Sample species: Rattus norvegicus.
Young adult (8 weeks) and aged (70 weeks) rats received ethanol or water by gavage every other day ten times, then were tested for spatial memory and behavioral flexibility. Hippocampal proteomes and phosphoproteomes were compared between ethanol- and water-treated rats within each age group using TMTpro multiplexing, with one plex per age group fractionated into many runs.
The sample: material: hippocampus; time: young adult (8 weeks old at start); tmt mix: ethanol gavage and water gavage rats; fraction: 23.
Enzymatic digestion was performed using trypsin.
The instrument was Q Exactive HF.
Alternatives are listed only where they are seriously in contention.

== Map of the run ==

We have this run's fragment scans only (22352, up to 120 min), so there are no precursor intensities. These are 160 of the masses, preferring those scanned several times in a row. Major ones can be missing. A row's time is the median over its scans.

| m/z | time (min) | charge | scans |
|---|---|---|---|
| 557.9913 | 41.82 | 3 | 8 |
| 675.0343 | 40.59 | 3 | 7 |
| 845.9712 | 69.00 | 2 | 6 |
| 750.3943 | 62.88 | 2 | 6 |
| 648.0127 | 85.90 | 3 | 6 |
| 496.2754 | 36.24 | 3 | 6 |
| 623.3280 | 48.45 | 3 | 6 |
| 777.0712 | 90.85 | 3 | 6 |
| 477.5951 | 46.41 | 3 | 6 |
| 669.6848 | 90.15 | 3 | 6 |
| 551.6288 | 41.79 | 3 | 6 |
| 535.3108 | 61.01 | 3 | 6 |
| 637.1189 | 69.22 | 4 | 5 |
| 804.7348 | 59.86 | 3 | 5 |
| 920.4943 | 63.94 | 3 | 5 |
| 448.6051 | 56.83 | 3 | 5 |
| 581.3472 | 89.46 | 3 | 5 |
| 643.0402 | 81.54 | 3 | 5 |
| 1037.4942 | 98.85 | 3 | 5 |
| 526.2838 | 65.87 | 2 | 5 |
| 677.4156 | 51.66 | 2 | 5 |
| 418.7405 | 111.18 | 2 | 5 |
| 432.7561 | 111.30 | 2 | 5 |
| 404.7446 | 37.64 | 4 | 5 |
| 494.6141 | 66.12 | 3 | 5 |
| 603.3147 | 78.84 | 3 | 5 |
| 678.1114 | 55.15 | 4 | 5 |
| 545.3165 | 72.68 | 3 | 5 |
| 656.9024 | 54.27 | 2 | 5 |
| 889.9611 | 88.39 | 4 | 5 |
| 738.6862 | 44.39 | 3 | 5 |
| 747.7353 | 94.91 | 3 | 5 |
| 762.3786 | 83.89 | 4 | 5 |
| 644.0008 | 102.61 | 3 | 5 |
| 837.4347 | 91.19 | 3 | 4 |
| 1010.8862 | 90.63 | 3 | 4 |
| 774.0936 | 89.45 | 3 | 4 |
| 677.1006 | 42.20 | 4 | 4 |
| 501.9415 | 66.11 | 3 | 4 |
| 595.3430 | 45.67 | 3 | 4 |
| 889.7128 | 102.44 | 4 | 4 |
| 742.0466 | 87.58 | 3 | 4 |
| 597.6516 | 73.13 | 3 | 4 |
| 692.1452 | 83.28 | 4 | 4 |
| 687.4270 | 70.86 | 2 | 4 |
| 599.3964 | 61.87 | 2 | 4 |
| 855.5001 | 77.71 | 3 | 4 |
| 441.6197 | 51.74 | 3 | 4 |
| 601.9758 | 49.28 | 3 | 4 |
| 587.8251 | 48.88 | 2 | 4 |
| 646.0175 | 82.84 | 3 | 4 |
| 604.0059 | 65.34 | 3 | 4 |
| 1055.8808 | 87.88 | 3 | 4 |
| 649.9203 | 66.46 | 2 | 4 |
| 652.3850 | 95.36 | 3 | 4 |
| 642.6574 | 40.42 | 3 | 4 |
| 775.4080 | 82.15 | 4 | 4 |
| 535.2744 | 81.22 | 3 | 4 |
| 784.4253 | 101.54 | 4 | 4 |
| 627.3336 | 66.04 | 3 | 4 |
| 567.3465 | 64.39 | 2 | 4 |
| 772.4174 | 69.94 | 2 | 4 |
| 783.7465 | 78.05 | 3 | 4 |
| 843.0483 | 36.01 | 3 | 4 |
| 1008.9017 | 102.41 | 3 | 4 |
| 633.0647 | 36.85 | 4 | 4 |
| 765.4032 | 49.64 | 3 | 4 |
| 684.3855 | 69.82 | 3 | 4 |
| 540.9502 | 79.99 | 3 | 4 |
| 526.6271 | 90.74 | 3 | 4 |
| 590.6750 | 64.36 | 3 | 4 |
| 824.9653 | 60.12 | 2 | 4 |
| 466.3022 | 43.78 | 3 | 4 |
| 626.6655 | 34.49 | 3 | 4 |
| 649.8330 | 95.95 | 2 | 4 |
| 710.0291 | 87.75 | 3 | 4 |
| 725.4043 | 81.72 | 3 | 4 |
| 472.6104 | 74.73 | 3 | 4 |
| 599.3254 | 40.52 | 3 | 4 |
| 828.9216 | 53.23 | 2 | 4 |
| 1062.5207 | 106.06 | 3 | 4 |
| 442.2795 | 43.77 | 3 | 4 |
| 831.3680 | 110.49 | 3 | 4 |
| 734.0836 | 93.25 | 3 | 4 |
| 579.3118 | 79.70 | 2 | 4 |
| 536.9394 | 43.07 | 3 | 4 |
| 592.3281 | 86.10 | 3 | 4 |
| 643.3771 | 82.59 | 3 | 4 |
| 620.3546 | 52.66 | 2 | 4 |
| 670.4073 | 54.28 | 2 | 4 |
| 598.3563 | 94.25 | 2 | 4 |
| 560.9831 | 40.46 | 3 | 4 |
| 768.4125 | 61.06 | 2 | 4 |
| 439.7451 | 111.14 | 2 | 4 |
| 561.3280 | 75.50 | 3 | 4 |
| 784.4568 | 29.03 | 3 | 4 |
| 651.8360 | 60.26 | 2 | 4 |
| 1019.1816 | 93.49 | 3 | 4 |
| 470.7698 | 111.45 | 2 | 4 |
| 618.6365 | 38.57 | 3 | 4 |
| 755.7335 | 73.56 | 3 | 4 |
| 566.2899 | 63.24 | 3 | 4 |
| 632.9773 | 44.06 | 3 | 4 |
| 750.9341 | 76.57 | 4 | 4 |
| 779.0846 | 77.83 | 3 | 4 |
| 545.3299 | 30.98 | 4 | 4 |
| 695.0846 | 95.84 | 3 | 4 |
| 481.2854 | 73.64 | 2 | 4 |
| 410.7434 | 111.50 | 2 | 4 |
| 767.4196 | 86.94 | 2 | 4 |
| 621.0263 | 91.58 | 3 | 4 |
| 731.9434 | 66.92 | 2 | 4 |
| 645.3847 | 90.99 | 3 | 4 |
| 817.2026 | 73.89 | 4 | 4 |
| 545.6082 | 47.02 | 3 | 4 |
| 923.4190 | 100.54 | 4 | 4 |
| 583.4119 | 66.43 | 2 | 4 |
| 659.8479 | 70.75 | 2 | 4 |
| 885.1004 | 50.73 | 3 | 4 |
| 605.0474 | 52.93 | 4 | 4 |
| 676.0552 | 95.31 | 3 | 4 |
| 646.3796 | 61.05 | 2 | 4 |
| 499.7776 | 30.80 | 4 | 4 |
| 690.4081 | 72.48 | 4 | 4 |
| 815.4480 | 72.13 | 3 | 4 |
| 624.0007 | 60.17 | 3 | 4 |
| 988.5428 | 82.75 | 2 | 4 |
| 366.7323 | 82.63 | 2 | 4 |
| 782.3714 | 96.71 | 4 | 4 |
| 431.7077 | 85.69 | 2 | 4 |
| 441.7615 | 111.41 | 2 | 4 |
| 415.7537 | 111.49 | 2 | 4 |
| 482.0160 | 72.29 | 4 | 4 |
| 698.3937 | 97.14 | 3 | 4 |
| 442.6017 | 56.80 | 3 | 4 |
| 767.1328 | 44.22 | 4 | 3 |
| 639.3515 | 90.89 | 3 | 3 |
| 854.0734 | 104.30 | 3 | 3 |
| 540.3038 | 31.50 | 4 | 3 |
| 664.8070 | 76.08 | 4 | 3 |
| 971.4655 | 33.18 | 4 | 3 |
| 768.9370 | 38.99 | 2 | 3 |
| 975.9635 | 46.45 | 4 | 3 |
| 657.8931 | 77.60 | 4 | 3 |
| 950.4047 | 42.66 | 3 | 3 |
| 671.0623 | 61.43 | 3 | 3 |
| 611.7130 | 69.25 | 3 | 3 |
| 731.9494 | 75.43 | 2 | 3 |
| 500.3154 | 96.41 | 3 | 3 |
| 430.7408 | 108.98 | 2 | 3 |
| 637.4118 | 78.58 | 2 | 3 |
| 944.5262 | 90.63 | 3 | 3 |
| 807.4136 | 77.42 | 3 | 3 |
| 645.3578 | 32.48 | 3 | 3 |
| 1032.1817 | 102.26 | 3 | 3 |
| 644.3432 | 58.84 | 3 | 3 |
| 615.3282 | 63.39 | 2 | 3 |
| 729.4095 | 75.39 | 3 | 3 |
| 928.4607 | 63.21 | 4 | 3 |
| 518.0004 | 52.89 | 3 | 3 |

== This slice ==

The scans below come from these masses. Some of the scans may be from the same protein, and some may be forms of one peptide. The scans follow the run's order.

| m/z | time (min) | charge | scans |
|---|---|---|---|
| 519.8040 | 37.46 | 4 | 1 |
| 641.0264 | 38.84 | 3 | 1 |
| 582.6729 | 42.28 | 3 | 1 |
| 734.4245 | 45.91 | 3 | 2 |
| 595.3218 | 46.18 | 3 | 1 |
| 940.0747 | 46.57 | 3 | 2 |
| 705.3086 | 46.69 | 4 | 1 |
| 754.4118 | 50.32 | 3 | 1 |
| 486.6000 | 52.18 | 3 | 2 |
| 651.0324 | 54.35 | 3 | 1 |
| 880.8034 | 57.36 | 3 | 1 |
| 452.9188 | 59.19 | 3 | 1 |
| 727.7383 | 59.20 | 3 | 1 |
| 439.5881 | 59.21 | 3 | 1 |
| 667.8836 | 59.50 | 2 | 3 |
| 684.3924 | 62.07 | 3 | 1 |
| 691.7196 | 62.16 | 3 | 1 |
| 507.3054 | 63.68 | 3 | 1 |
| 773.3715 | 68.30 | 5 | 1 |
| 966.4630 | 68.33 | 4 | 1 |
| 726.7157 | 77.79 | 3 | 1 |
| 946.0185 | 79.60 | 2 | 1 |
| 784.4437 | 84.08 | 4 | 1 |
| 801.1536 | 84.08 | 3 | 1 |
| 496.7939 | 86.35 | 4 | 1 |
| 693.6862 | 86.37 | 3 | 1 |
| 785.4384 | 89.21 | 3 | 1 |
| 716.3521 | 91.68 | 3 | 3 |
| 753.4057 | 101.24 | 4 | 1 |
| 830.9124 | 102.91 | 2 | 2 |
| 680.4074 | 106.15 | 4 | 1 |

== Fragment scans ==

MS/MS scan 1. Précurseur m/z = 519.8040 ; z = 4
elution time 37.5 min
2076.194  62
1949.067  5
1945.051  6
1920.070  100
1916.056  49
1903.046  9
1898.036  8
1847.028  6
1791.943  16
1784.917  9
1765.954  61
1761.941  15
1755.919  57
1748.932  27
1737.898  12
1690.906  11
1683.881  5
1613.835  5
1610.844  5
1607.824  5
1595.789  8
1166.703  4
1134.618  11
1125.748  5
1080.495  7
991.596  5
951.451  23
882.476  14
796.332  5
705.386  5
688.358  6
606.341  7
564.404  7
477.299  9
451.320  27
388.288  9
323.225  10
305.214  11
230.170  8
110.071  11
Matched peaks: 451.320 = y1; 1125.748 = y4; 705.386 = b3; 951.451 = b5; 1080.495 = b6; 688.358 = b3-17; 2076.194 = parent; 305.214 = cleaved tag
Suggested sequence: [+304.2071]-ERDMDELK[+304.2071]K[+304.2071], fairly high
Source protein: Sodium/potassium-transporting ATPase subunit alpha-1 (Atp1a1, P06685)

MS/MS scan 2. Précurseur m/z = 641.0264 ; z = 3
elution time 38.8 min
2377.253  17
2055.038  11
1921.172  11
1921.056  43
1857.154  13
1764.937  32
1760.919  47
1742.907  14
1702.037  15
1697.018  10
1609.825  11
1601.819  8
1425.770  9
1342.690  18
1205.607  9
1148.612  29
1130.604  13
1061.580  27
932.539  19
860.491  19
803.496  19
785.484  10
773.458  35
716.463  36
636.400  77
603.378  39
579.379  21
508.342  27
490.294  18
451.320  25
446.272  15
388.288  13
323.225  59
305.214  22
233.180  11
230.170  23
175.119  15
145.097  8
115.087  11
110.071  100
Matched peaks: 451.320 = y1; 508.342 = y2; 579.379 = y3; 636.400 = y4; 773.458 = y5; 860.491 = y6; 1205.607 = y9; 490.294 = b2; 603.378 = b3; 716.463 = b4; 803.496 = b5; 932.539 = b6; 1061.580 = b7; 1148.612 = b8; 1342.690 = b10; 785.484 = b5-18; 1130.604 = b8-18; 1921.056 = parent; 110.071 = immonium H; 305.214 = cleaved tag
Suggested sequence: [+304.2071]-GQLLSEESHGAGK[+304.2071], high
Source protein: Spectrin repeat containing nuclear envelope protein 1 (Syne1, A0ABK0LEP2)

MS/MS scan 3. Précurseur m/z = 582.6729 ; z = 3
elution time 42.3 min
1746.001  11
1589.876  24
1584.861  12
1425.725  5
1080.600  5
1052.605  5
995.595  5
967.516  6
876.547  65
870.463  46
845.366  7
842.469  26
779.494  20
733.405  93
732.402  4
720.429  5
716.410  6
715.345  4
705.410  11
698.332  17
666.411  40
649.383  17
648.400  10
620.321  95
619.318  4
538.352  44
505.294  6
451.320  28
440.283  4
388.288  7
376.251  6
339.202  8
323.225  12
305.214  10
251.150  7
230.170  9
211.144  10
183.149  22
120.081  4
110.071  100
Matched peaks: 451.320 = y1; 538.352 = y2; 666.411 = y3; 779.494 = y4; 876.547 = y5; 376.251 = b1; 505.294 = b2; 620.321 = b3; 733.405 = b4; 870.463 = b5; 967.516 = b6; 1080.600 = b7; 648.400 = y3-18; 649.383 = y3-17; 995.595 = y6-18; 705.410 = a4; 842.469 = a5; 1052.605 = a7; 1746.001 = parent; 183.149 = int PL-28; 211.144 = int PL; 251.150 = int LH; 339.202 = int PLQ; 110.071 = immonium H; 305.214 = cleaved tag
Suggested sequence: [+304.2071]-AEDLHPLQSK[+304.2071], high
Source protein: Spectrin repeat containing nuclear envelope protein 1 (Syne1, A0ABK0LEP2)

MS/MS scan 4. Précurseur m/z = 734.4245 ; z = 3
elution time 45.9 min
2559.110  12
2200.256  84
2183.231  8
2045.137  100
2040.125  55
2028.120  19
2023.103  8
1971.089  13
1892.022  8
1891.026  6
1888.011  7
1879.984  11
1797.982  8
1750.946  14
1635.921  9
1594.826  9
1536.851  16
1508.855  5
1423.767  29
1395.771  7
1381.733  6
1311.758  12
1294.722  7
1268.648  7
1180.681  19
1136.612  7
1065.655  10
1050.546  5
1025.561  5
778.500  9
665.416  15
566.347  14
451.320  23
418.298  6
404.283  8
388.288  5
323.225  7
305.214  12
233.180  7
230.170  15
Matched peaks: 451.320 = y1; 566.347 = y2; 665.416 = y3; 778.500 = y4; 1136.612 = y7; 1797.982 = y10; 404.283 = b1; 1065.655 = b4; 1180.681 = b5; 1294.722 = b6; 1423.767 = b7; 1536.851 = b8; 1635.921 = b9; 1750.946 = b10; 1395.771 = a7; 1508.855 = a8; 305.214 = cleaved tag
Suggested sequence: [+304.2071]-VNK[+304.2071]DN[+0.9840]NEIVDK[+304.2071], fairly high
Source protein: Active breakpoint cluster region-related protein (Abr, A0A0G2JTR4)

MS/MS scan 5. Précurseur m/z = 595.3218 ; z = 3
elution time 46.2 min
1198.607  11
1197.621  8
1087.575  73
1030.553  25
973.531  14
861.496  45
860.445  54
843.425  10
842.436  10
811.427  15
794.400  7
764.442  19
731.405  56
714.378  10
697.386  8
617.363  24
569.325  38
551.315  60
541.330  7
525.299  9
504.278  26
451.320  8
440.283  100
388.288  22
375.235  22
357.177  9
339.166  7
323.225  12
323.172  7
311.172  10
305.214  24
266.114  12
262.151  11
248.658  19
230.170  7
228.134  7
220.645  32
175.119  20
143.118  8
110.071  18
Matched peaks: 175.119 = y1; 262.151 = y2; 375.235 = y3; 504.278 = y4; 617.363 = y5; 731.405 = y6; 860.445 = y7; 973.531 = y8; 1030.553 = y9; 1087.575 = y10; 569.325 = b2; 697.386 = b3; 811.427 = b5; 714.378 = y6-17; 842.436 = y7-18; 843.425 = y7-17; 1197.621 = y11-18; 1198.607 = y11-17; 551.315 = b2-18; 794.400 = b5-17; 440.283 = a1; 541.330 = a2; 228.134 = int NL; 339.166 = int LEN-18; 357.177 = int LEN; 305.214 = cleaved tag
Suggested sequence: [+304.2071]-YTQGGLENLELSR, high
Source protein: ER membrane protein complex subunit 2 (Emc2, B0BNG0)

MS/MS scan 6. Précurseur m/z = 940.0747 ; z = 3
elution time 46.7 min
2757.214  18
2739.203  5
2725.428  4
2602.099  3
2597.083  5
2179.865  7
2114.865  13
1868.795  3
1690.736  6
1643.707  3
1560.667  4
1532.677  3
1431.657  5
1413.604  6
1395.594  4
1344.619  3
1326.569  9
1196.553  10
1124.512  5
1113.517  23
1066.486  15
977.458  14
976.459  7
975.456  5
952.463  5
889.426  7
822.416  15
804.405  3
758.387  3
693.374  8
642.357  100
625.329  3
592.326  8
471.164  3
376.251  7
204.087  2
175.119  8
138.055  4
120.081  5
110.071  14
Matched peaks: 175.119 = y1; 642.357 = y5; 975.456 = y8; 376.251 = b1; 592.326 = b3; 693.374 = b4; 822.416 = b5; 1066.486 = b7; 625.329 = y5-17; 804.405 = b5-18; 471.164 = int HSMD; 110.071 = immonium H; 120.081 = immonium F
Suggested sequence: [+304.2071]-ASETEEN[+0.9840]GSDSFM[+15.9949]HSMDPQLER, fairly high
Source protein: Dynamin-1 (Dnm1, P21575)

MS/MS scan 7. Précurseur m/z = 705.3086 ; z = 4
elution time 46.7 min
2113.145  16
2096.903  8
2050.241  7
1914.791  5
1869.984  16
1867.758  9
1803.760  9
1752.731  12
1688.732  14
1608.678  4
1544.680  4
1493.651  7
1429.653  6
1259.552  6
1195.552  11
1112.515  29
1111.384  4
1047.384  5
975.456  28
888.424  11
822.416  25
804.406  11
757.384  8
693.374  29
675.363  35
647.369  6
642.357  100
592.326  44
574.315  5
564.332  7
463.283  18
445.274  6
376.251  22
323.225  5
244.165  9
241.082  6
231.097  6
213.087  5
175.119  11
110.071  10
Same neutral mass as scan 6, at another charge and at about the same time. Shared peaks include that scan's b1, b3, b4, b5, y1, y5 and y8.
Matched peaks: 175.119 = y1; 642.357 = y5; 757.384 = y6; 888.424 = y7; 975.456 = y8; 1112.515 = y9; 1259.552 = y10; 1493.651 = y12; 1608.678 = y13; 1752.731 = y15; 1867.758 = y16; 376.251 = b1; 463.283 = b2; 592.326 = b3; 693.374 = b4; 822.416 = b5; 1195.552 = y10-64; 1429.653 = y12-64; 1544.680 = y13-64; 1688.732 = y15-64; 1803.760 = y16-64; 445.274 = b2-18; 574.315 = b3-18; 675.363 = b4-18; 804.406 = b5-18; 564.332 = a3; 213.087 = int DP; 231.097 = int ET; 110.071 = immonium H
Suggested sequence: [+304.2071]-ASETEEN[+0.9840]GSDSFM[+15.9949]HSMDPQLER, fairly high
Source protein: Dynamin-1 (Dnm1, P21575)

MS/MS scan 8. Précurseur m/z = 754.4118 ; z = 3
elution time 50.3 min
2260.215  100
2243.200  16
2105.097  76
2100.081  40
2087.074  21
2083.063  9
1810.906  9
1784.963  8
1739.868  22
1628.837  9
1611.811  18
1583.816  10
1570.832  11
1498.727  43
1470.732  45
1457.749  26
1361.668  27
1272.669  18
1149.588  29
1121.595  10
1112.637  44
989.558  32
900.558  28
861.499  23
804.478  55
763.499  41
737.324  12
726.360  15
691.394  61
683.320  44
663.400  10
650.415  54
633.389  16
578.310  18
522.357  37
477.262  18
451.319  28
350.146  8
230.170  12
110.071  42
Matched peaks: 451.319 = y1; 522.357 = y2; 650.415 = y3; 763.499 = y4; 900.558 = y5; 1112.637 = y7; 1272.669 = y8; 1457.749 = y10; 1570.832 = y11; 1784.963 = y13; 477.262 = b2; 578.310 = b3; 691.394 = b4; 804.478 = b5; 861.499 = b6; 989.558 = b7; 1149.588 = b8; 1361.668 = b10; 1498.727 = b11; 1611.811 = b12; 1739.868 = b13; 1810.906 = b14; 633.389 = y3-17; 663.400 = a4; 1121.595 = a8; 1470.732 = a11; 1583.816 = a12; 350.146 = int PDH; 110.071 = immonium H
Suggested sequence: [+304.2071]-GDTLIGQC[+57.0215]PDHLQAK[+304.2071], high
Source protein: Spectrin repeat containing nuclear envelope protein 1 (Syne1, A0ABK0LEP2)

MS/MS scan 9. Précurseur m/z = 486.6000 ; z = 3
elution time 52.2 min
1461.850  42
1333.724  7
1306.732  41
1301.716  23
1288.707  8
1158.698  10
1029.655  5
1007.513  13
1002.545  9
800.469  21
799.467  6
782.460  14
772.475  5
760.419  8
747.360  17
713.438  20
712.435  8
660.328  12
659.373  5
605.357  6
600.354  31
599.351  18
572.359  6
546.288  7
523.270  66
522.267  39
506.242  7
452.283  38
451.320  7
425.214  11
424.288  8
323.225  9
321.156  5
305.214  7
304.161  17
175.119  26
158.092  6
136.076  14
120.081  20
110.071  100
Matched peaks: 175.119 = y1; 425.214 = y3; 522.267 = y4; 452.283 = b1; 599.351 = b2; 712.435 = b3; 799.467 = b4; 158.092 = y1-17; 321.156 = y2-17; 424.288 = a1; 110.071 = immonium H; 120.081 = immonium F; 136.076 = immonium Y; 305.214 = cleaved tag
Suggested sequence: [+304.2071]-FFLSHPSYR, high
Source protein: Dynamin-1 (Dnm1, P21575)

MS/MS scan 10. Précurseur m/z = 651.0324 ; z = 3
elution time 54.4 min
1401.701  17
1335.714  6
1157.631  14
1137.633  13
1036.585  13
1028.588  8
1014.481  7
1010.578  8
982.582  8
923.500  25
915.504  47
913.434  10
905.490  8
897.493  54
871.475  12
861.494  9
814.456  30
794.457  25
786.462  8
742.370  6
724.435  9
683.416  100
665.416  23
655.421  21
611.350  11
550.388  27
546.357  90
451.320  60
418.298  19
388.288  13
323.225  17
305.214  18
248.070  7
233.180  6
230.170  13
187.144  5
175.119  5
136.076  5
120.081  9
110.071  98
Matched peaks: 451.320 = y1; 550.388 = y2; 665.416 = y3; 794.457 = y4; 923.500 = y5; 1036.585 = y6; 1137.633 = y7; 418.298 = b1; 546.357 = b2; 683.416 = b3; 814.456 = b4; 915.504 = b5; 1028.588 = b6; 1157.631 = b7; 1401.701 = b9; 905.490 = y5-18; 897.493 = b5-18; 1010.578 = b6-18; 742.370 = b10-17^2; 655.421 = a3; 786.462 = a4; 110.071 = immonium H; 305.214 = cleaved tag
Suggested sequence: [+304.2071]-LQHMTLEEDVK[+304.2071], high
Source protein: N-acylneuraminate-9-phosphatase (Nanp, Q5M969)

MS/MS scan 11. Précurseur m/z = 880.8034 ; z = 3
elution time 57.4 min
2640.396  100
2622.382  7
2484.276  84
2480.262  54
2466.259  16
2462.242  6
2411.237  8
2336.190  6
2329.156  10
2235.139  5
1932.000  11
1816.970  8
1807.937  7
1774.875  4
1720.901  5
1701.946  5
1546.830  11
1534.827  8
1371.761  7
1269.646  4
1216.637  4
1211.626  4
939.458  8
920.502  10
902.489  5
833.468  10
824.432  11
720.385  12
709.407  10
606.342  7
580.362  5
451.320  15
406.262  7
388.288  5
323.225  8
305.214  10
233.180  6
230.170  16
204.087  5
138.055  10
Matched peaks: 451.320 = y1; 580.362 = y2; 709.407 = y3; 824.432 = y4; 939.458 = y5; 1371.761 = y6; 1534.827 = y7; 1720.901 = y8; 1807.937 = y9; 2235.139 = y13; 406.262 = b1; 606.342 = b3; 720.385 = b4; 833.468 = b5; 920.502 = b6; 1269.646 = b8; 1701.946 = b9; 1816.970 = b10; 1932.000 = b11; 902.489 = b6-18; 2640.396 = parent; 305.214 = cleaved tag
Suggested sequence: [+304.2071]-TAENLSWYK[+304.2071]DDEEK[+304.2071], high
Source protein: Dynamin-1 (Dnm1, P21575)

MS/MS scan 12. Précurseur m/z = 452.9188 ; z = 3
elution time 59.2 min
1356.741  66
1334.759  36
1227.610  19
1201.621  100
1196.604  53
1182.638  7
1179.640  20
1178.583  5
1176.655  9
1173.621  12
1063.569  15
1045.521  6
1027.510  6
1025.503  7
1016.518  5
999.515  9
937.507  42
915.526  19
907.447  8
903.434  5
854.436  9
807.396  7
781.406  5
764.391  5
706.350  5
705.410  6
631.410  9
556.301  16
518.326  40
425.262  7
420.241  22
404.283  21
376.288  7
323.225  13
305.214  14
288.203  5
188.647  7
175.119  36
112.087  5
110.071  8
Matched peaks: nothing assigned
Suggested sequence: unidentified

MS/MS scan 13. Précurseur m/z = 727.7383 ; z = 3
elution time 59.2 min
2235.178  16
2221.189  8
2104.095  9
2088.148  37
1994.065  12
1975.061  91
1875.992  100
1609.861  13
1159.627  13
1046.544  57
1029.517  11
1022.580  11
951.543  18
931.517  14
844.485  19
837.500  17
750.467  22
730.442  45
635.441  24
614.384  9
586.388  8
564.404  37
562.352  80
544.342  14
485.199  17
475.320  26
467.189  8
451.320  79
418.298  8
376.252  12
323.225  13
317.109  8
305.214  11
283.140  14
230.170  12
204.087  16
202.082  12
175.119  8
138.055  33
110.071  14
Matched peaks: 451.320 = y1; 564.404 = y2; 635.441 = y3; 750.467 = y4; 837.500 = y5; 951.543 = y6; 1022.580 = y7; 376.252 = b1; 475.320 = b2; 562.352 = b3; 730.442 = b5; 844.485 = b6; 931.517 = b7; 1046.544 = b8; 1159.627 = b9; 544.342 = b3-18; 1029.517 = b8-17; 202.082 = int NS; 283.140 = int PAN; 317.109 = int NSD; 485.199 = int PANSD; 305.214 = cleaved tag
Suggested sequence: [+304.2071]-AVSPANSDLANSDALK[+304.2071], high
Source protein: Dynamin-1 (Dnm1, P21575)

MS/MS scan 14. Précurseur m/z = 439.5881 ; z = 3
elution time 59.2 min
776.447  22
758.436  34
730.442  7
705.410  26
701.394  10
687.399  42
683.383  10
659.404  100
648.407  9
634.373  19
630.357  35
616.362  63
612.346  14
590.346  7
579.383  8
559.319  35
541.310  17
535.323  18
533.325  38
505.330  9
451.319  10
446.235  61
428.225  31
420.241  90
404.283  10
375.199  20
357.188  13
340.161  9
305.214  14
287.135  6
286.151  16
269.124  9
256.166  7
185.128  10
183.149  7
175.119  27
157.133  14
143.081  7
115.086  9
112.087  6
Matched peaks: 175.119 = y1; 286.151 = y2; 357.188 = y3; 428.225 = y4; 541.310 = y5; 612.346 = y6; 683.383 = y7; 420.241 = b1; 533.325 = b2; 634.373 = b3; 705.410 = b4; 776.447 = b5; 269.124 = y2-17; 340.161 = y3-17; 616.362 = b3-18; 687.399 = b4-18; 758.436 = b5-18; 505.330 = a2; 115.086 = int AA-28; 143.081 = int AA; 157.133 = int AL-28; 185.128 = int AL; 256.166 = int AAL; 112.087 = immonium R-17; 305.214 = cleaved tag
Suggested sequence: [+304.2071]-DITAALAAE[-18.0106]R, fairly high
Source protein: Dynamin-1 (Dnm1, P21575)

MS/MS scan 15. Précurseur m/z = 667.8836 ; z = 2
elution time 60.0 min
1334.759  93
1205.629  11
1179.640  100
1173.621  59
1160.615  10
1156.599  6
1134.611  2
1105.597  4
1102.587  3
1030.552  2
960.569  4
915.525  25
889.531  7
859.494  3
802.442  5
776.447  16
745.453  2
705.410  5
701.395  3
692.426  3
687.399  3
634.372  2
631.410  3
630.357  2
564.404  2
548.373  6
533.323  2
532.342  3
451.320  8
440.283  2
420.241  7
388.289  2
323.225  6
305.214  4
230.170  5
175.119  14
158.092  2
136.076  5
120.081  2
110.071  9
Against scan 14, this peptide measures about 18.01 Da heavier. The peaks in common include that scan's b1, b2, b3, b4, b5 and y1. Moved by the same mass: scan 14's y6 to 630.357, y7 to 701.395.
Matched peaks: 175.119 = y1; 630.357 = y6; 701.395 = y7; 802.442 = y8; 915.525 = y9; 420.241 = b1; 533.323 = b2; 634.372 = b3; 705.410 = b4; 776.447 = b5; 889.531 = b6; 960.569 = b7; 158.092 = y1-17; 687.399 = b4-18; 1334.759 = parent; 305.214 = cleaved tag
Suggested sequence: [+304.2071]-DITAALAAER, high
Source protein: Dynamin-1 (Dnm1, P21575)

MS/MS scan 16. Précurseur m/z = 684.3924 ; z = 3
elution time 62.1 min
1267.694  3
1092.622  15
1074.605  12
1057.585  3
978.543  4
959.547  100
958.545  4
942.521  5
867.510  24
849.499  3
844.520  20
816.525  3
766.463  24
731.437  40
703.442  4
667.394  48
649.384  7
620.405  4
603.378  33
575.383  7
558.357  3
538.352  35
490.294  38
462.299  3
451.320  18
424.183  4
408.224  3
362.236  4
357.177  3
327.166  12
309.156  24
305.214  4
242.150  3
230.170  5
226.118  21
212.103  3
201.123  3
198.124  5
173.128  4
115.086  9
Matched peaks: 451.320 = y1; 538.352 = y2; 667.394 = y3; 766.463 = y4; 867.510 = y5; 1092.622 = y7; 362.236 = b1; 490.294 = b2; 603.378 = b3; 731.437 = b4; 844.520 = b5; 959.547 = b6; 649.384 = y3-18; 849.499 = y5-18; 978.543 = y6-17; 1074.605 = y7-18; 942.521 = b6-17; 1267.694 = b9-18; 462.299 = a2; 575.383 = a3; 703.442 = a4; 816.525 = a5; 173.128 = int TV-28; 198.124 = int PQ-28; 201.123 = int TV; 226.118 = int PQ; 242.150 = int QI; 309.156 = int PQT-18; 327.166 = int PQT; 357.177 = int QLD; 305.214 = cleaved tag
Suggested sequence: [+304.2071]-GQIQLDPQTVESK[+304.2071], high
Source protein: Active breakpoint cluster region-related protein (Abr, A0A0G2JTR4)

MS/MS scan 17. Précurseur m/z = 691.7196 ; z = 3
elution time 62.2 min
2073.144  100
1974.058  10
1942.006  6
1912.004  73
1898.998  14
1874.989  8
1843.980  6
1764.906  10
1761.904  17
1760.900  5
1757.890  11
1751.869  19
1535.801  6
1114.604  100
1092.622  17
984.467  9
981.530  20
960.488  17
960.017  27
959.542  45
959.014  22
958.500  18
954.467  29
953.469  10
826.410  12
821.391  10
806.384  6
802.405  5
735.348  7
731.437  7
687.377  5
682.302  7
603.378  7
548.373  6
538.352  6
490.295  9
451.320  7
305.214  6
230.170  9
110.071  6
Matched peaks: 451.320 = y1; 538.352 = y2; 1092.622 = y7; 490.295 = b2; 603.378 = b3; 731.437 = b4; 981.530 = b6; 1535.801 = b11; 2073.144 = parent; 305.214 = cleaved tag
Suggested sequence: [+304.2071]-GQIQLDPQTVESK[+304.2071] plus a sodium ion in place of a proton (+21.982 Da), site not determined, low
Source protein: Active breakpoint cluster region-related protein (Abr, A0A0G2JTR4), if the peptide is right

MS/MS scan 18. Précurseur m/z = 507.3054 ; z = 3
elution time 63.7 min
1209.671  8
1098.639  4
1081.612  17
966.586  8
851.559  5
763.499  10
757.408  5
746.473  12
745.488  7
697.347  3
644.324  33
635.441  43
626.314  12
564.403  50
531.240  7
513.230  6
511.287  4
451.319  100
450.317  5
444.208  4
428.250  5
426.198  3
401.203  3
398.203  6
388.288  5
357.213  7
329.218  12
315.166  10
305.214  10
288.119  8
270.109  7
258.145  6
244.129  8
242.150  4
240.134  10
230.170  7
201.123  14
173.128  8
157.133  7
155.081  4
Matched peaks: 451.319 = y1; 564.403 = y2; 635.441 = y3; 763.499 = y4; 201.123 = b2; 258.145 = b3; 357.213 = b4; 428.250 = b5; 644.324 = b7; 757.408 = b8; 745.488 = y4-18; 746.473 = y4-17; 240.134 = b3-18; 511.287 = b6-18; 626.314 = b7-18; 173.128 = a2; 329.218 = a4; 242.150 = int IQ; 244.129 = int SGV; 270.109 = int ATD-18; 288.119 = int ATD; 315.166 = int SGVA; 401.203 = int ATDI; 305.214 = cleaved tag
Suggested sequence: ISGVATDIQALK[+304.2071], high
Source protein: Active breakpoint cluster region-related protein (Abr, A0A0G2JTR4)

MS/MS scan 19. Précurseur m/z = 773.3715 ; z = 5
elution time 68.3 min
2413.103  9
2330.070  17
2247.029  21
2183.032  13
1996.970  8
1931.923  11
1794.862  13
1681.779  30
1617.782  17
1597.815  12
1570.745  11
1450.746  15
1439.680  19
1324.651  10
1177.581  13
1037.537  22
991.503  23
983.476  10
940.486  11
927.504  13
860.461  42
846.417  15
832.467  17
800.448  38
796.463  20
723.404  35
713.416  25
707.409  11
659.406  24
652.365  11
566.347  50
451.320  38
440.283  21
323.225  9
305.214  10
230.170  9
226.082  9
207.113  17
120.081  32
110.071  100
Matched peaks: 451.320 = y1; 566.347 = y2; 713.416 = y3; 800.448 = y4; 652.365 = b3; 723.404 = b4; 860.461 = b5; 991.503 = b6; 1177.581 = b7; 1324.651 = b8; 1439.680 = b9; 1681.779 = b11; 1794.862 = b12; 1931.923 = b13; 2247.029 = b16; 659.406 = b4-64; 796.463 = b5-64; 927.504 = b6-64; 1617.782 = b11-64; 1996.970 = b14-64; 2183.032 = b16-64; 2330.070 = b17-18; 832.467 = a5; 110.071 = immonium H; 120.081 = immonium F; 305.214 = cleaved tag
Suggested sequence: [+304.2071]-M[+15.9949]TVAHMWFDNQIHEADTTENQSGVSFDK[+304.2071], high
Source protein: Sodium/potassium-transporting ATPase subunit alpha-1 (Atp1a1, P06685)

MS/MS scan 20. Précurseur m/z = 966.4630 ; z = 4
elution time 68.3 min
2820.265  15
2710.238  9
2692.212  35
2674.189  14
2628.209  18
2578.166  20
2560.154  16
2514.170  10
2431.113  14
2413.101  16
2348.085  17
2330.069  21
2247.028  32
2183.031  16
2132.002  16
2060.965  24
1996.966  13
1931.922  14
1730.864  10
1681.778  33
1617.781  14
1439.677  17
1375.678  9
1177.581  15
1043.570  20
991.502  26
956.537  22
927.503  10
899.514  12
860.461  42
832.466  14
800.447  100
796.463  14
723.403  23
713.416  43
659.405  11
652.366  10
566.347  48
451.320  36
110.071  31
The same neutral mass as scan 19, at another charge and at about the same time. Recurring here: that scan's b9, b11, b13, b16, y1, y2, y3 and y4.
Matched peaks: 451.320 = y1; 566.347 = y2; 713.416 = y3; 800.447 = y4; 899.514 = y5; 956.537 = y6; 1043.570 = y7; 652.366 = b3; 723.403 = b4; 860.461 = b5; 991.502 = b6; 1177.581 = b7; 1439.677 = b9; 1681.778 = b11; 1931.922 = b13; 2060.965 = b14; 2132.002 = b15; 2247.028 = b16; 2348.085 = b17; 2578.166 = b19; 2692.212 = b20; 2820.265 = b21; 659.405 = b4-64; 796.463 = b5-64; 927.503 = b6-64; 1375.678 = b9-64; 1617.781 = b11-64; 1730.864 = b12-64; 1996.966 = b14-64; 2183.031 = b16-64; 2330.069 = b17-18; 2431.113 = b18-18; 2514.170 = b19-64; 2560.154 = b19-18; 2628.209 = b20-64; 2674.189 = b20-18; 832.466 = a5; 110.071 = immonium H
Suggested sequence: [+304.2071]-M[+15.9949]TVAHMWFDNQIHEADTTENQSGVSFDK[+304.2071], high
Source protein: Sodium/potassium-transporting ATPase subunit alpha-1 (Atp1a1, P06685)

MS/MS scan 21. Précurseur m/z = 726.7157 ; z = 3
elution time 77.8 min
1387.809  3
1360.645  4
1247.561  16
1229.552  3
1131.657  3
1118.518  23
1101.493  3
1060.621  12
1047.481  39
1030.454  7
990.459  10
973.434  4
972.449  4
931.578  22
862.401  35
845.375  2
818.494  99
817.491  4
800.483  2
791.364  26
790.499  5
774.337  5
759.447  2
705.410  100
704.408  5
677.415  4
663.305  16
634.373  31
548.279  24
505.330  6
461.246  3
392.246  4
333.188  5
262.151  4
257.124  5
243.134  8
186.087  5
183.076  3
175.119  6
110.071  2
Matched peaks: 175.119 = y1; 262.151 = y2; 333.188 = y3; 461.246 = y4; 548.279 = y5; 663.305 = y6; 791.364 = y7; 862.401 = y8; 990.459 = y9; 1047.481 = y10; 1118.518 = y11; 1247.561 = y12; 1360.645 = y13; 392.246 = b1; 505.330 = b2; 634.373 = b3; 705.410 = b4; 818.494 = b5; 931.578 = b6; 1060.621 = b7; 1131.657 = b8; 774.337 = y7-17; 845.375 = y8-17; 972.449 = y9-18; 973.434 = y9-17; 1030.454 = y10-17; 1101.493 = y11-17; 1229.552 = y12-18; 800.483 = b5-18; 677.415 = a4; 790.499 = a5; 186.087 = int GQ; 243.134 = int IE; 257.124 = int AGQ
Suggested sequence: [+304.2071]-SIEALLEAGQAQDSQASR, high
Source protein: Ribosome-binding protein 1 (Rrbp1, F1M853)

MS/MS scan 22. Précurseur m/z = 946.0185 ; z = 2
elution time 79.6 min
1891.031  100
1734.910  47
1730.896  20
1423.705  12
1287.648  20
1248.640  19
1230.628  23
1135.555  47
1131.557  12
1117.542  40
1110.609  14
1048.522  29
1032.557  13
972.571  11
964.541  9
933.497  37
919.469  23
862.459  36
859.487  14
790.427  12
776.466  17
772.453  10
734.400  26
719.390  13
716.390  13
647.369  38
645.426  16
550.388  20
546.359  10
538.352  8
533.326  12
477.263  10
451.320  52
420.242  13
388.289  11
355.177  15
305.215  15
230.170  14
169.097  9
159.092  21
Matched peaks: 451.320 = y1; 772.453 = y4; 859.487 = y5; 972.571 = y6; 477.263 = b2; 719.390 = b4; 790.427 = b5; 919.469 = b6; 1032.557 = b7; 1891.031 = parent; 305.215 = cleaved tag
Suggested sequence: [+304.2071]-GDELAELSSSFK[+304.2071], high
Source protein: Spectrin repeat containing nuclear envelope protein 1 (Syne1, A0ABK0LEP2)

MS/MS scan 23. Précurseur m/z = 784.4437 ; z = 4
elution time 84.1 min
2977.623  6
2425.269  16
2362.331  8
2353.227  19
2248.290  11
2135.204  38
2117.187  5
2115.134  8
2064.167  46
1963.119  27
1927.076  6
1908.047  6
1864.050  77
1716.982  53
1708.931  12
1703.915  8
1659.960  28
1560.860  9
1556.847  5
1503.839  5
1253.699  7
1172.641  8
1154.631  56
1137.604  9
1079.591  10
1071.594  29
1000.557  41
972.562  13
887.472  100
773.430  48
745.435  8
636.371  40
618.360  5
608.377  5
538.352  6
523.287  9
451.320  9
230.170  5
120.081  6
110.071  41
Matched peaks: 451.320 = y1; 538.352 = y2; 1079.591 = y7; 1659.960 = y12; 1716.982 = y13; 1864.050 = y14; 1963.119 = y15; 2064.167 = y16; 2135.204 = y17; 2248.290 = y18; 2362.331 = y19; 523.287 = b2; 636.371 = b3; 773.430 = b4; 887.472 = b5; 1000.557 = b6; 1071.594 = b7; 1172.641 = b8; 2117.187 = y17-18; 1154.631 = b8-18; 1253.699 = b9-18; 608.377 = a3; 745.435 = a4; 972.562 = a6; 110.071 = immonium H; 120.081 = immonium F
Suggested sequence: [+304.2071]-MSLHNLATVFGPTLLRPSEVESK[+304.2071], high
Source protein: Active breakpoint cluster region-related protein (Abr, A0A0G2JTR4)

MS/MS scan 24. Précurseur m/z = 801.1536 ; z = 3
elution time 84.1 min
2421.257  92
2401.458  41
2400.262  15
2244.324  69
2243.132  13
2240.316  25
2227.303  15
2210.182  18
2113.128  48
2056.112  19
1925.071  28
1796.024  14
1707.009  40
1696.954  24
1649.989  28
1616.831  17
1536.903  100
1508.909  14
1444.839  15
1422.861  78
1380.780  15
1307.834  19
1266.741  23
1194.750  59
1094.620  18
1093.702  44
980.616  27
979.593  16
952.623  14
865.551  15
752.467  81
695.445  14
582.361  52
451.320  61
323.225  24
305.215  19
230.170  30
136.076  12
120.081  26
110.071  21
Matched peaks: 451.320 = y1; 582.361 = y2; 695.445 = y3; 752.467 = y4; 865.551 = y5; 979.593 = y6; 1094.620 = y7; 980.616 = b3; 1093.702 = b4; 1194.750 = b5; 1307.834 = b6; 1422.861 = b7; 1536.903 = b8; 1649.989 = b9; 1707.009 = b10; 952.623 = a3; 1508.909 = a8; 2401.458 = parent; 305.215 = cleaved tag
Suggested sequence: [+304.2071]-K[+304.2071]GWLTIN[+0.9840]NIGIMK[+304.2071], high
Source protein: Dynamin-1 (Dnm1, P21575)

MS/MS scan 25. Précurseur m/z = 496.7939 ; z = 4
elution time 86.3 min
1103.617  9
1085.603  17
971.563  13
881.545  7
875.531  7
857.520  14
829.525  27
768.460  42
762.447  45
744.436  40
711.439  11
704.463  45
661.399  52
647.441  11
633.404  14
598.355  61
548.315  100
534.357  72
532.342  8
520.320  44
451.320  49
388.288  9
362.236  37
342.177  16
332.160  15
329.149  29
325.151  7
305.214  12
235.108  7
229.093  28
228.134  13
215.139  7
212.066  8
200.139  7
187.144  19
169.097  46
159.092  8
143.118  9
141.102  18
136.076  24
Matched peaks: 451.320 = y1; 598.355 = y2; 711.439 = y3; 768.460 = y4; 881.545 = y5; 362.236 = b1; 548.315 = b2; 661.399 = b3; 762.447 = b4; 875.531 = b5; 1103.617 = b7; 534.357 = y2-64; 647.441 = y3-64; 704.463 = y4-64; 744.436 = b4-18; 857.520 = b5-18; 971.563 = b6-18; 1085.603 = b7-18; 520.320 = a2; 633.404 = a3; 187.144 = int LT-28; 200.139 = int IN-28; 215.139 = int LT; 228.134 = int IN; 229.093 = int NN; 342.177 = int INN; 159.092 = immonium W; 305.214 = cleaved tag
Suggested sequence: [+304.2071]-GWLTINNIGIM[+15.9949]K[+304.2071], high
Source protein: Dynamin-1 (Dnm1, P21575)

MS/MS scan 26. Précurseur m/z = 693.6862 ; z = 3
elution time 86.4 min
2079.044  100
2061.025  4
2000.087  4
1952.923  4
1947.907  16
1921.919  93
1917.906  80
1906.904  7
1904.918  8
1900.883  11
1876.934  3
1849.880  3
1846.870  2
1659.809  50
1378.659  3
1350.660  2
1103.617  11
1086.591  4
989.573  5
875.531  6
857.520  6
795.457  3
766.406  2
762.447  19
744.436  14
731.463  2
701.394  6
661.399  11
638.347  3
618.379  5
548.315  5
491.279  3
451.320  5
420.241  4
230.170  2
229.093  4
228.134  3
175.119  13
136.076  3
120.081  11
Matched peaks: 175.119 = y1; 701.394 = y7; 1659.809 = y15; 420.241 = b1; 491.279 = b2; 638.347 = b3; 766.406 = b4; 1378.659 = b9; 1904.918 = b15; 1350.660 = a9; 1876.934 = a15; 2079.044 = parent; 120.081 = immonium F; 136.076 = immonium Y
Suggested sequence: [+304.2071]-DAFQNAYLELGGLGER, carrying a sodium ion in place of a proton (+21.982 Da) at an undetermined site, low
Source protein: Sodium/potassium-transporting ATPase subunit alpha-1 (Atp1a1, P06685), if the peptide is right

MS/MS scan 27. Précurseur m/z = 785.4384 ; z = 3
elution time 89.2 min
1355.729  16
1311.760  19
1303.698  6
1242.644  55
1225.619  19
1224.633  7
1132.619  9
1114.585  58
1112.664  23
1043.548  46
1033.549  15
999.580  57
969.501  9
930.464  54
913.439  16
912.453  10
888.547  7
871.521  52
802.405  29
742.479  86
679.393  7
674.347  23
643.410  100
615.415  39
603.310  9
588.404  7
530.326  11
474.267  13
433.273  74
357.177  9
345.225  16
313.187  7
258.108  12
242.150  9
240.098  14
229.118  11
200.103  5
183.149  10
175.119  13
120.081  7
Matched peaks: 175.119 = y1; 345.225 = y3; 474.267 = y4; 603.310 = y5; 674.347 = y6; 802.405 = y7; 930.464 = y8; 1043.548 = y9; 1114.585 = y10; 1242.644 = y11; 1355.729 = y12; 433.273 = b1; 530.326 = b2; 643.410 = b3; 742.479 = b4; 871.521 = b5; 999.580 = b6; 1112.664 = b7; 1311.760 = b9; 912.453 = y8-18; 913.439 = y8-17; 1224.633 = y11-18; 1225.619 = y11-17; 615.415 = a3; 200.103 = int QA; 229.118 = int VE; 240.098 = int EQ-18; 242.150 = int QI; 258.108 = int EQ; 313.187 = int IQA; 357.177 = int VEQ
Suggested sequence: [+304.2071]-QPIVEQIQAIQQAEEGLR, high
Source protein: Spectrin repeat containing nuclear envelope protein 1 (Syne1, A0ABK0LEP2)

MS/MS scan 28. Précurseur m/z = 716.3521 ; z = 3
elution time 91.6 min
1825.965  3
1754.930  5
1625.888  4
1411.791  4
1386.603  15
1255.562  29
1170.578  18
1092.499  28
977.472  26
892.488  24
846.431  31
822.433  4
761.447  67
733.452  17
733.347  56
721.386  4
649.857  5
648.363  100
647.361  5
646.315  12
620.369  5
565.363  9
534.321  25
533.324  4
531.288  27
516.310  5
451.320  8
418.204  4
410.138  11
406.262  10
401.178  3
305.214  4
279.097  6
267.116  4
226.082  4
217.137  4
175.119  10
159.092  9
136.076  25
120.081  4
Matched peaks: 175.119 = y1; 418.204 = y3; 531.288 = y4; 646.315 = y5; 733.347 = y6; 846.431 = y7; 977.472 = y8; 1092.499 = y9; 1255.562 = y10; 1386.603 = y11; 406.262 = b1; 534.321 = b2; 648.363 = b3; 761.447 = b4; 892.488 = b5; 1170.578 = b7; 401.178 = y3-17; 516.310 = b2-18; 620.369 = a3; 733.452 = a4; 279.097 = int YD; 410.138 = int MYD; 136.076 = immonium Y; 305.214 = cleaved tag
Suggested sequence: [+304.2071]-TQNIMYDMISDLNER, high
Source protein: Small conductance calcium-activated potassium channel protein 2 (Kcnn2, P70604)

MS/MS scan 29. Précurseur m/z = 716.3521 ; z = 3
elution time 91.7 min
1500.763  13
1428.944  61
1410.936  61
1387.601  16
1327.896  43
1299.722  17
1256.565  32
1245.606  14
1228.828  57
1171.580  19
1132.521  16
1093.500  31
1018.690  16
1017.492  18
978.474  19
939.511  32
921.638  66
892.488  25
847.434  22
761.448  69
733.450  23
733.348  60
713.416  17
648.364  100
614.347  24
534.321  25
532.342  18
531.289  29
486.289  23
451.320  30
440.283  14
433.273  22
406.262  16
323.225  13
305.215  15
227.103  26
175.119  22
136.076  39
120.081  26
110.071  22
The same precursor as scan 28 and at about the same time. The peaks in common include scan 28's b1, b2, b3, b4, b5, y1, y4 and y6.
Matched peaks: 175.119 = y1; 531.289 = y4; 733.348 = y6; 406.262 = b1; 534.321 = b2; 648.364 = b3; 761.448 = b4; 892.488 = b5; 733.450 = a4; 136.076 = immonium Y; 305.215 = cleaved tag
Suggested sequence: [+304.2071]-TQNIMYDMISDLNER, high
Source protein: Small conductance calcium-activated potassium channel protein 2 (Kcnn2, P70604)

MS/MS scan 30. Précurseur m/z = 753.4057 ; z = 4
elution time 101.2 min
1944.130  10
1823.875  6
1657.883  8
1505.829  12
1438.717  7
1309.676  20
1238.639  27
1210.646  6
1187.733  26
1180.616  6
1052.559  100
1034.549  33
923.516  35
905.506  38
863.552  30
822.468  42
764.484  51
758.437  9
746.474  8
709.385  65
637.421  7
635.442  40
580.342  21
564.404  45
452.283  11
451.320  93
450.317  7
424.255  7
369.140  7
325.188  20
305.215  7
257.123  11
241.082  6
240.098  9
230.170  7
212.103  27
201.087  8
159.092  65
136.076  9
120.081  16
Matched peaks: 451.320 = y1; 564.404 = y2; 635.442 = y3; 764.484 = y4; 863.552 = y5; 1187.733 = y8; 452.283 = b1; 580.342 = b2; 709.385 = b3; 822.468 = b4; 923.516 = b5; 1052.559 = b6; 1238.639 = b7; 1309.676 = b8; 1438.717 = b9; 1823.875 = b12; 746.474 = y4-18; 905.506 = b5-18; 1034.549 = b6-18; 1210.646 = a7; 201.087 = int AE; 212.103 = int PN; 257.123 = int QQ; 325.188 = int PNI; 424.255 = int PNIV; 120.081 = immonium F; 159.092 = immonium W; 305.215 = cleaved tag
Suggested sequence: [+304.2071]-FQELTEWAEEQQPNIVEALK[+304.2071], high
Source protein: Spectrin repeat containing nuclear envelope protein 1 (Syne1, A0ABK0LEP2)

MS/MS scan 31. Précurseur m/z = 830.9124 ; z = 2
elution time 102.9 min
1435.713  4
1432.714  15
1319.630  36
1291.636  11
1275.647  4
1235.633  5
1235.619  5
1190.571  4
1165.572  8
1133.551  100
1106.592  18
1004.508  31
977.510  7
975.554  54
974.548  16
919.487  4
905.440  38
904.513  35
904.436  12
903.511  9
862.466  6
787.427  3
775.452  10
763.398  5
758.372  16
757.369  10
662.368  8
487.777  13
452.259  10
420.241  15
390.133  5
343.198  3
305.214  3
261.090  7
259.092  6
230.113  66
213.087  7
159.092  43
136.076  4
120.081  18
Matched peaks: nothing assigned
Suggested sequence: no reliable match

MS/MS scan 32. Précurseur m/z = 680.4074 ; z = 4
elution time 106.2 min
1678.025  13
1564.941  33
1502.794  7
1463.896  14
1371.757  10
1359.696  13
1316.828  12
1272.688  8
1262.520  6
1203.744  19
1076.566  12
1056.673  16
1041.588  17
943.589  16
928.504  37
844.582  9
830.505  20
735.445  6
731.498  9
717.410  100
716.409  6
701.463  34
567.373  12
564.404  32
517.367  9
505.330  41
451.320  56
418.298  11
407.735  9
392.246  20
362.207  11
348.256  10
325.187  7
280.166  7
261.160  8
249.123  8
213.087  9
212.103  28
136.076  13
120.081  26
Matched peaks: 451.320 = y1; 564.404 = y2; 701.463 = y3; 830.505 = y4; 943.589 = y5; 1056.673 = y6; 1203.744 = y7; 1316.828 = y8; 1463.896 = y9; 1564.941 = y10; 1678.025 = y11; 392.246 = b1; 505.330 = b2; 717.410 = b4; 928.504 = b6; 1041.588 = b7; 212.103 = int PN; 213.087 = int PD; 249.123 = int TF; 261.160 = int FL; 325.187 = int PNL; 362.207 = int ITF; 120.081 = immonium F
Suggested sequence: [+304.2071]-SLPDPNLITFLFLLEHLK[+304.2071], high
Source protein: Active breakpoint cluster region-related protein (Abr, A0A0G2JTR4)

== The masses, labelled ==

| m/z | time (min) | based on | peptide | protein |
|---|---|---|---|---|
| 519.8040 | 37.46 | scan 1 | [+304.2071]-ERDMDELK[+304.2071]K[+304.2071] | Atp1a1 |
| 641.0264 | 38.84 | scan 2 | [+304.2071]-GQLLSEESHGAGK[+304.2071] | Syne1 |
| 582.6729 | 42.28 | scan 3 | [+304.2071]-AEDLHPLQSK[+304.2071] | Syne1 |
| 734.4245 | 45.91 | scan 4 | [+304.2071]-VNK[+304.2071]DN[+0.9840]NEIVDK[+304.2071] | Abr |
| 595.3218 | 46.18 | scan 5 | [+304.2071]-YTQGGLENLELSR | Emc2 |
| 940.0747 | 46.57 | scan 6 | [+304.2071]-ASETEEN[+0.9840]GSDSFM[+15.9949]HSMDPQLER | Dnm1 |
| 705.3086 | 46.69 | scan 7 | [+304.2071]-ASETEEN[+0.9840]GSDSFM[+15.9949]HSMDPQLER | Dnm1 |
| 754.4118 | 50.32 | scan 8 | [+304.2071]-GDTLIGQC[+57.0215]PDHLQAK[+304.2071] | Syne1 |
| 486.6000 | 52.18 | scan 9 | [+304.2071]-FFLSHPSYR | Dnm1 |
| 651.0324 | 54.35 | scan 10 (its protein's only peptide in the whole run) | [+304.2071]-LQHMTLEEDVK[+304.2071] | Nanp (rests on one peptide) |
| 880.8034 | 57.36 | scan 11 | [+304.2071]-TAENLSWYK[+304.2071]DDEEK[+304.2071] | Dnm1 |
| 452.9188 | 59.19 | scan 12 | unassigned | - |
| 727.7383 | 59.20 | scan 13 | [+304.2071]-AVSPANSDLANSDALK[+304.2071] | Dnm1 |
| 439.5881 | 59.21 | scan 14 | [+304.2071]-DITAALAAE[-18.0106]R | Dnm1 |
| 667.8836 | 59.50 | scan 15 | [+304.2071]-DITAALAAER | Dnm1 |
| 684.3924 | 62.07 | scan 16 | [+304.2071]-GQIQLDPQTVESK[+304.2071] | Abr |
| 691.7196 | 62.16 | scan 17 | [+304.2071]-GQIQLDPQTVESK[+304.2071] and a sodium ion in place of a proton (+21.982 Da), position not fixed by the fragments (only a guess) | Abr, if the peptide is right |
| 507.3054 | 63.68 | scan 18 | ISGVATDIQALK[+304.2071] | Abr |
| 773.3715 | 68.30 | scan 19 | [+304.2071]-M[+15.9949]TVAHMWFDNQIHEADTTENQSGVSFDK[+304.2071] | Atp1a1 |
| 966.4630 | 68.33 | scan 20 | [+304.2071]-M[+15.9949]TVAHMWFDNQIHEADTTENQSGVSFDK[+304.2071] | Atp1a1 |
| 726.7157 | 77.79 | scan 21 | [+304.2071]-SIEALLEAGQAQDSQASR | Rrbp1 |
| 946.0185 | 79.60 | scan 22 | [+304.2071]-GDELAELSSSFK[+304.2071] | Syne1 |
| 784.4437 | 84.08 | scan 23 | [+304.2071]-MSLHNLATVFGPTLLRPSEVESK[+304.2071] | Abr |
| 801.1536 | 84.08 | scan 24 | [+304.2071]-K[+304.2071]GWLTIN[+0.9840]NIGIMK[+304.2071] | Dnm1 |
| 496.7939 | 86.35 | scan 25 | [+304.2071]-GWLTINNIGIM[+15.9949]K[+304.2071] | Dnm1 |
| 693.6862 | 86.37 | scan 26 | [+304.2071]-DAFQNAYLELGGLGER with a sodium ion in place of a proton (+21.982 Da) (unlocalised) (only a guess) | Atp1a1, if the peptide is right |
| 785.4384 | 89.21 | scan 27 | [+304.2071]-QPIVEQIQAIQQAEEGLR | Syne1 |
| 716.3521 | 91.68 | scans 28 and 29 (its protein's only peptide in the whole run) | [+304.2071]-TQNIMYDMISDLNER | Kcnn2 (rests on one peptide) |
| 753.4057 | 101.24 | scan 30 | [+304.2071]-FQELTEWAEEQQPNIVEALK[+304.2071] | Syne1 |
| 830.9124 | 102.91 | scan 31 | unassigned | - |
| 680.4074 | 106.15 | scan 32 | [+304.2071]-SLPDPNLITFLFLLEHLK[+304.2071] | Abr |

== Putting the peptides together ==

- Scans 1, 19 and 20: 2 peptides of Sodium/potassium-transporting ATPase subunit alpha-1 (Atp1a1, P06685). These scans cover residues 29-37 and 386-413 of its 1023 residues. Scan 26 may belong here too.
- Scans 2, 3, 8, 22, 27 and 30: 6 peptides of Spectrin repeat containing nuclear envelope protein 1 (Syne1, A0ABK0LEP2). These scans cover residues 1194-1205, 1824-1833, 2569-2581, 3975-3989, 4341-4360 and 6520-6537 of its 8820 residues.
- Scans 4, 16, 18, 23 and 32: 5 peptides of Active breakpoint cluster region-related protein (Abr, A0A0G2JTR4). These scans cover residues 579-589, 594-606, 684-695, 763-780 and 791-813 of its 859 residues. Scan 17 may belong here too.
- Scans 6, 7, 9, 11, 13, 14, 15, 24 and 25: 7 peptides of Dynamin-1 (Dnm1, P21575). These scans cover residues 173-188, 247-256, 258-266, 523-535, 546-559 and 636-657 of its 864 residues.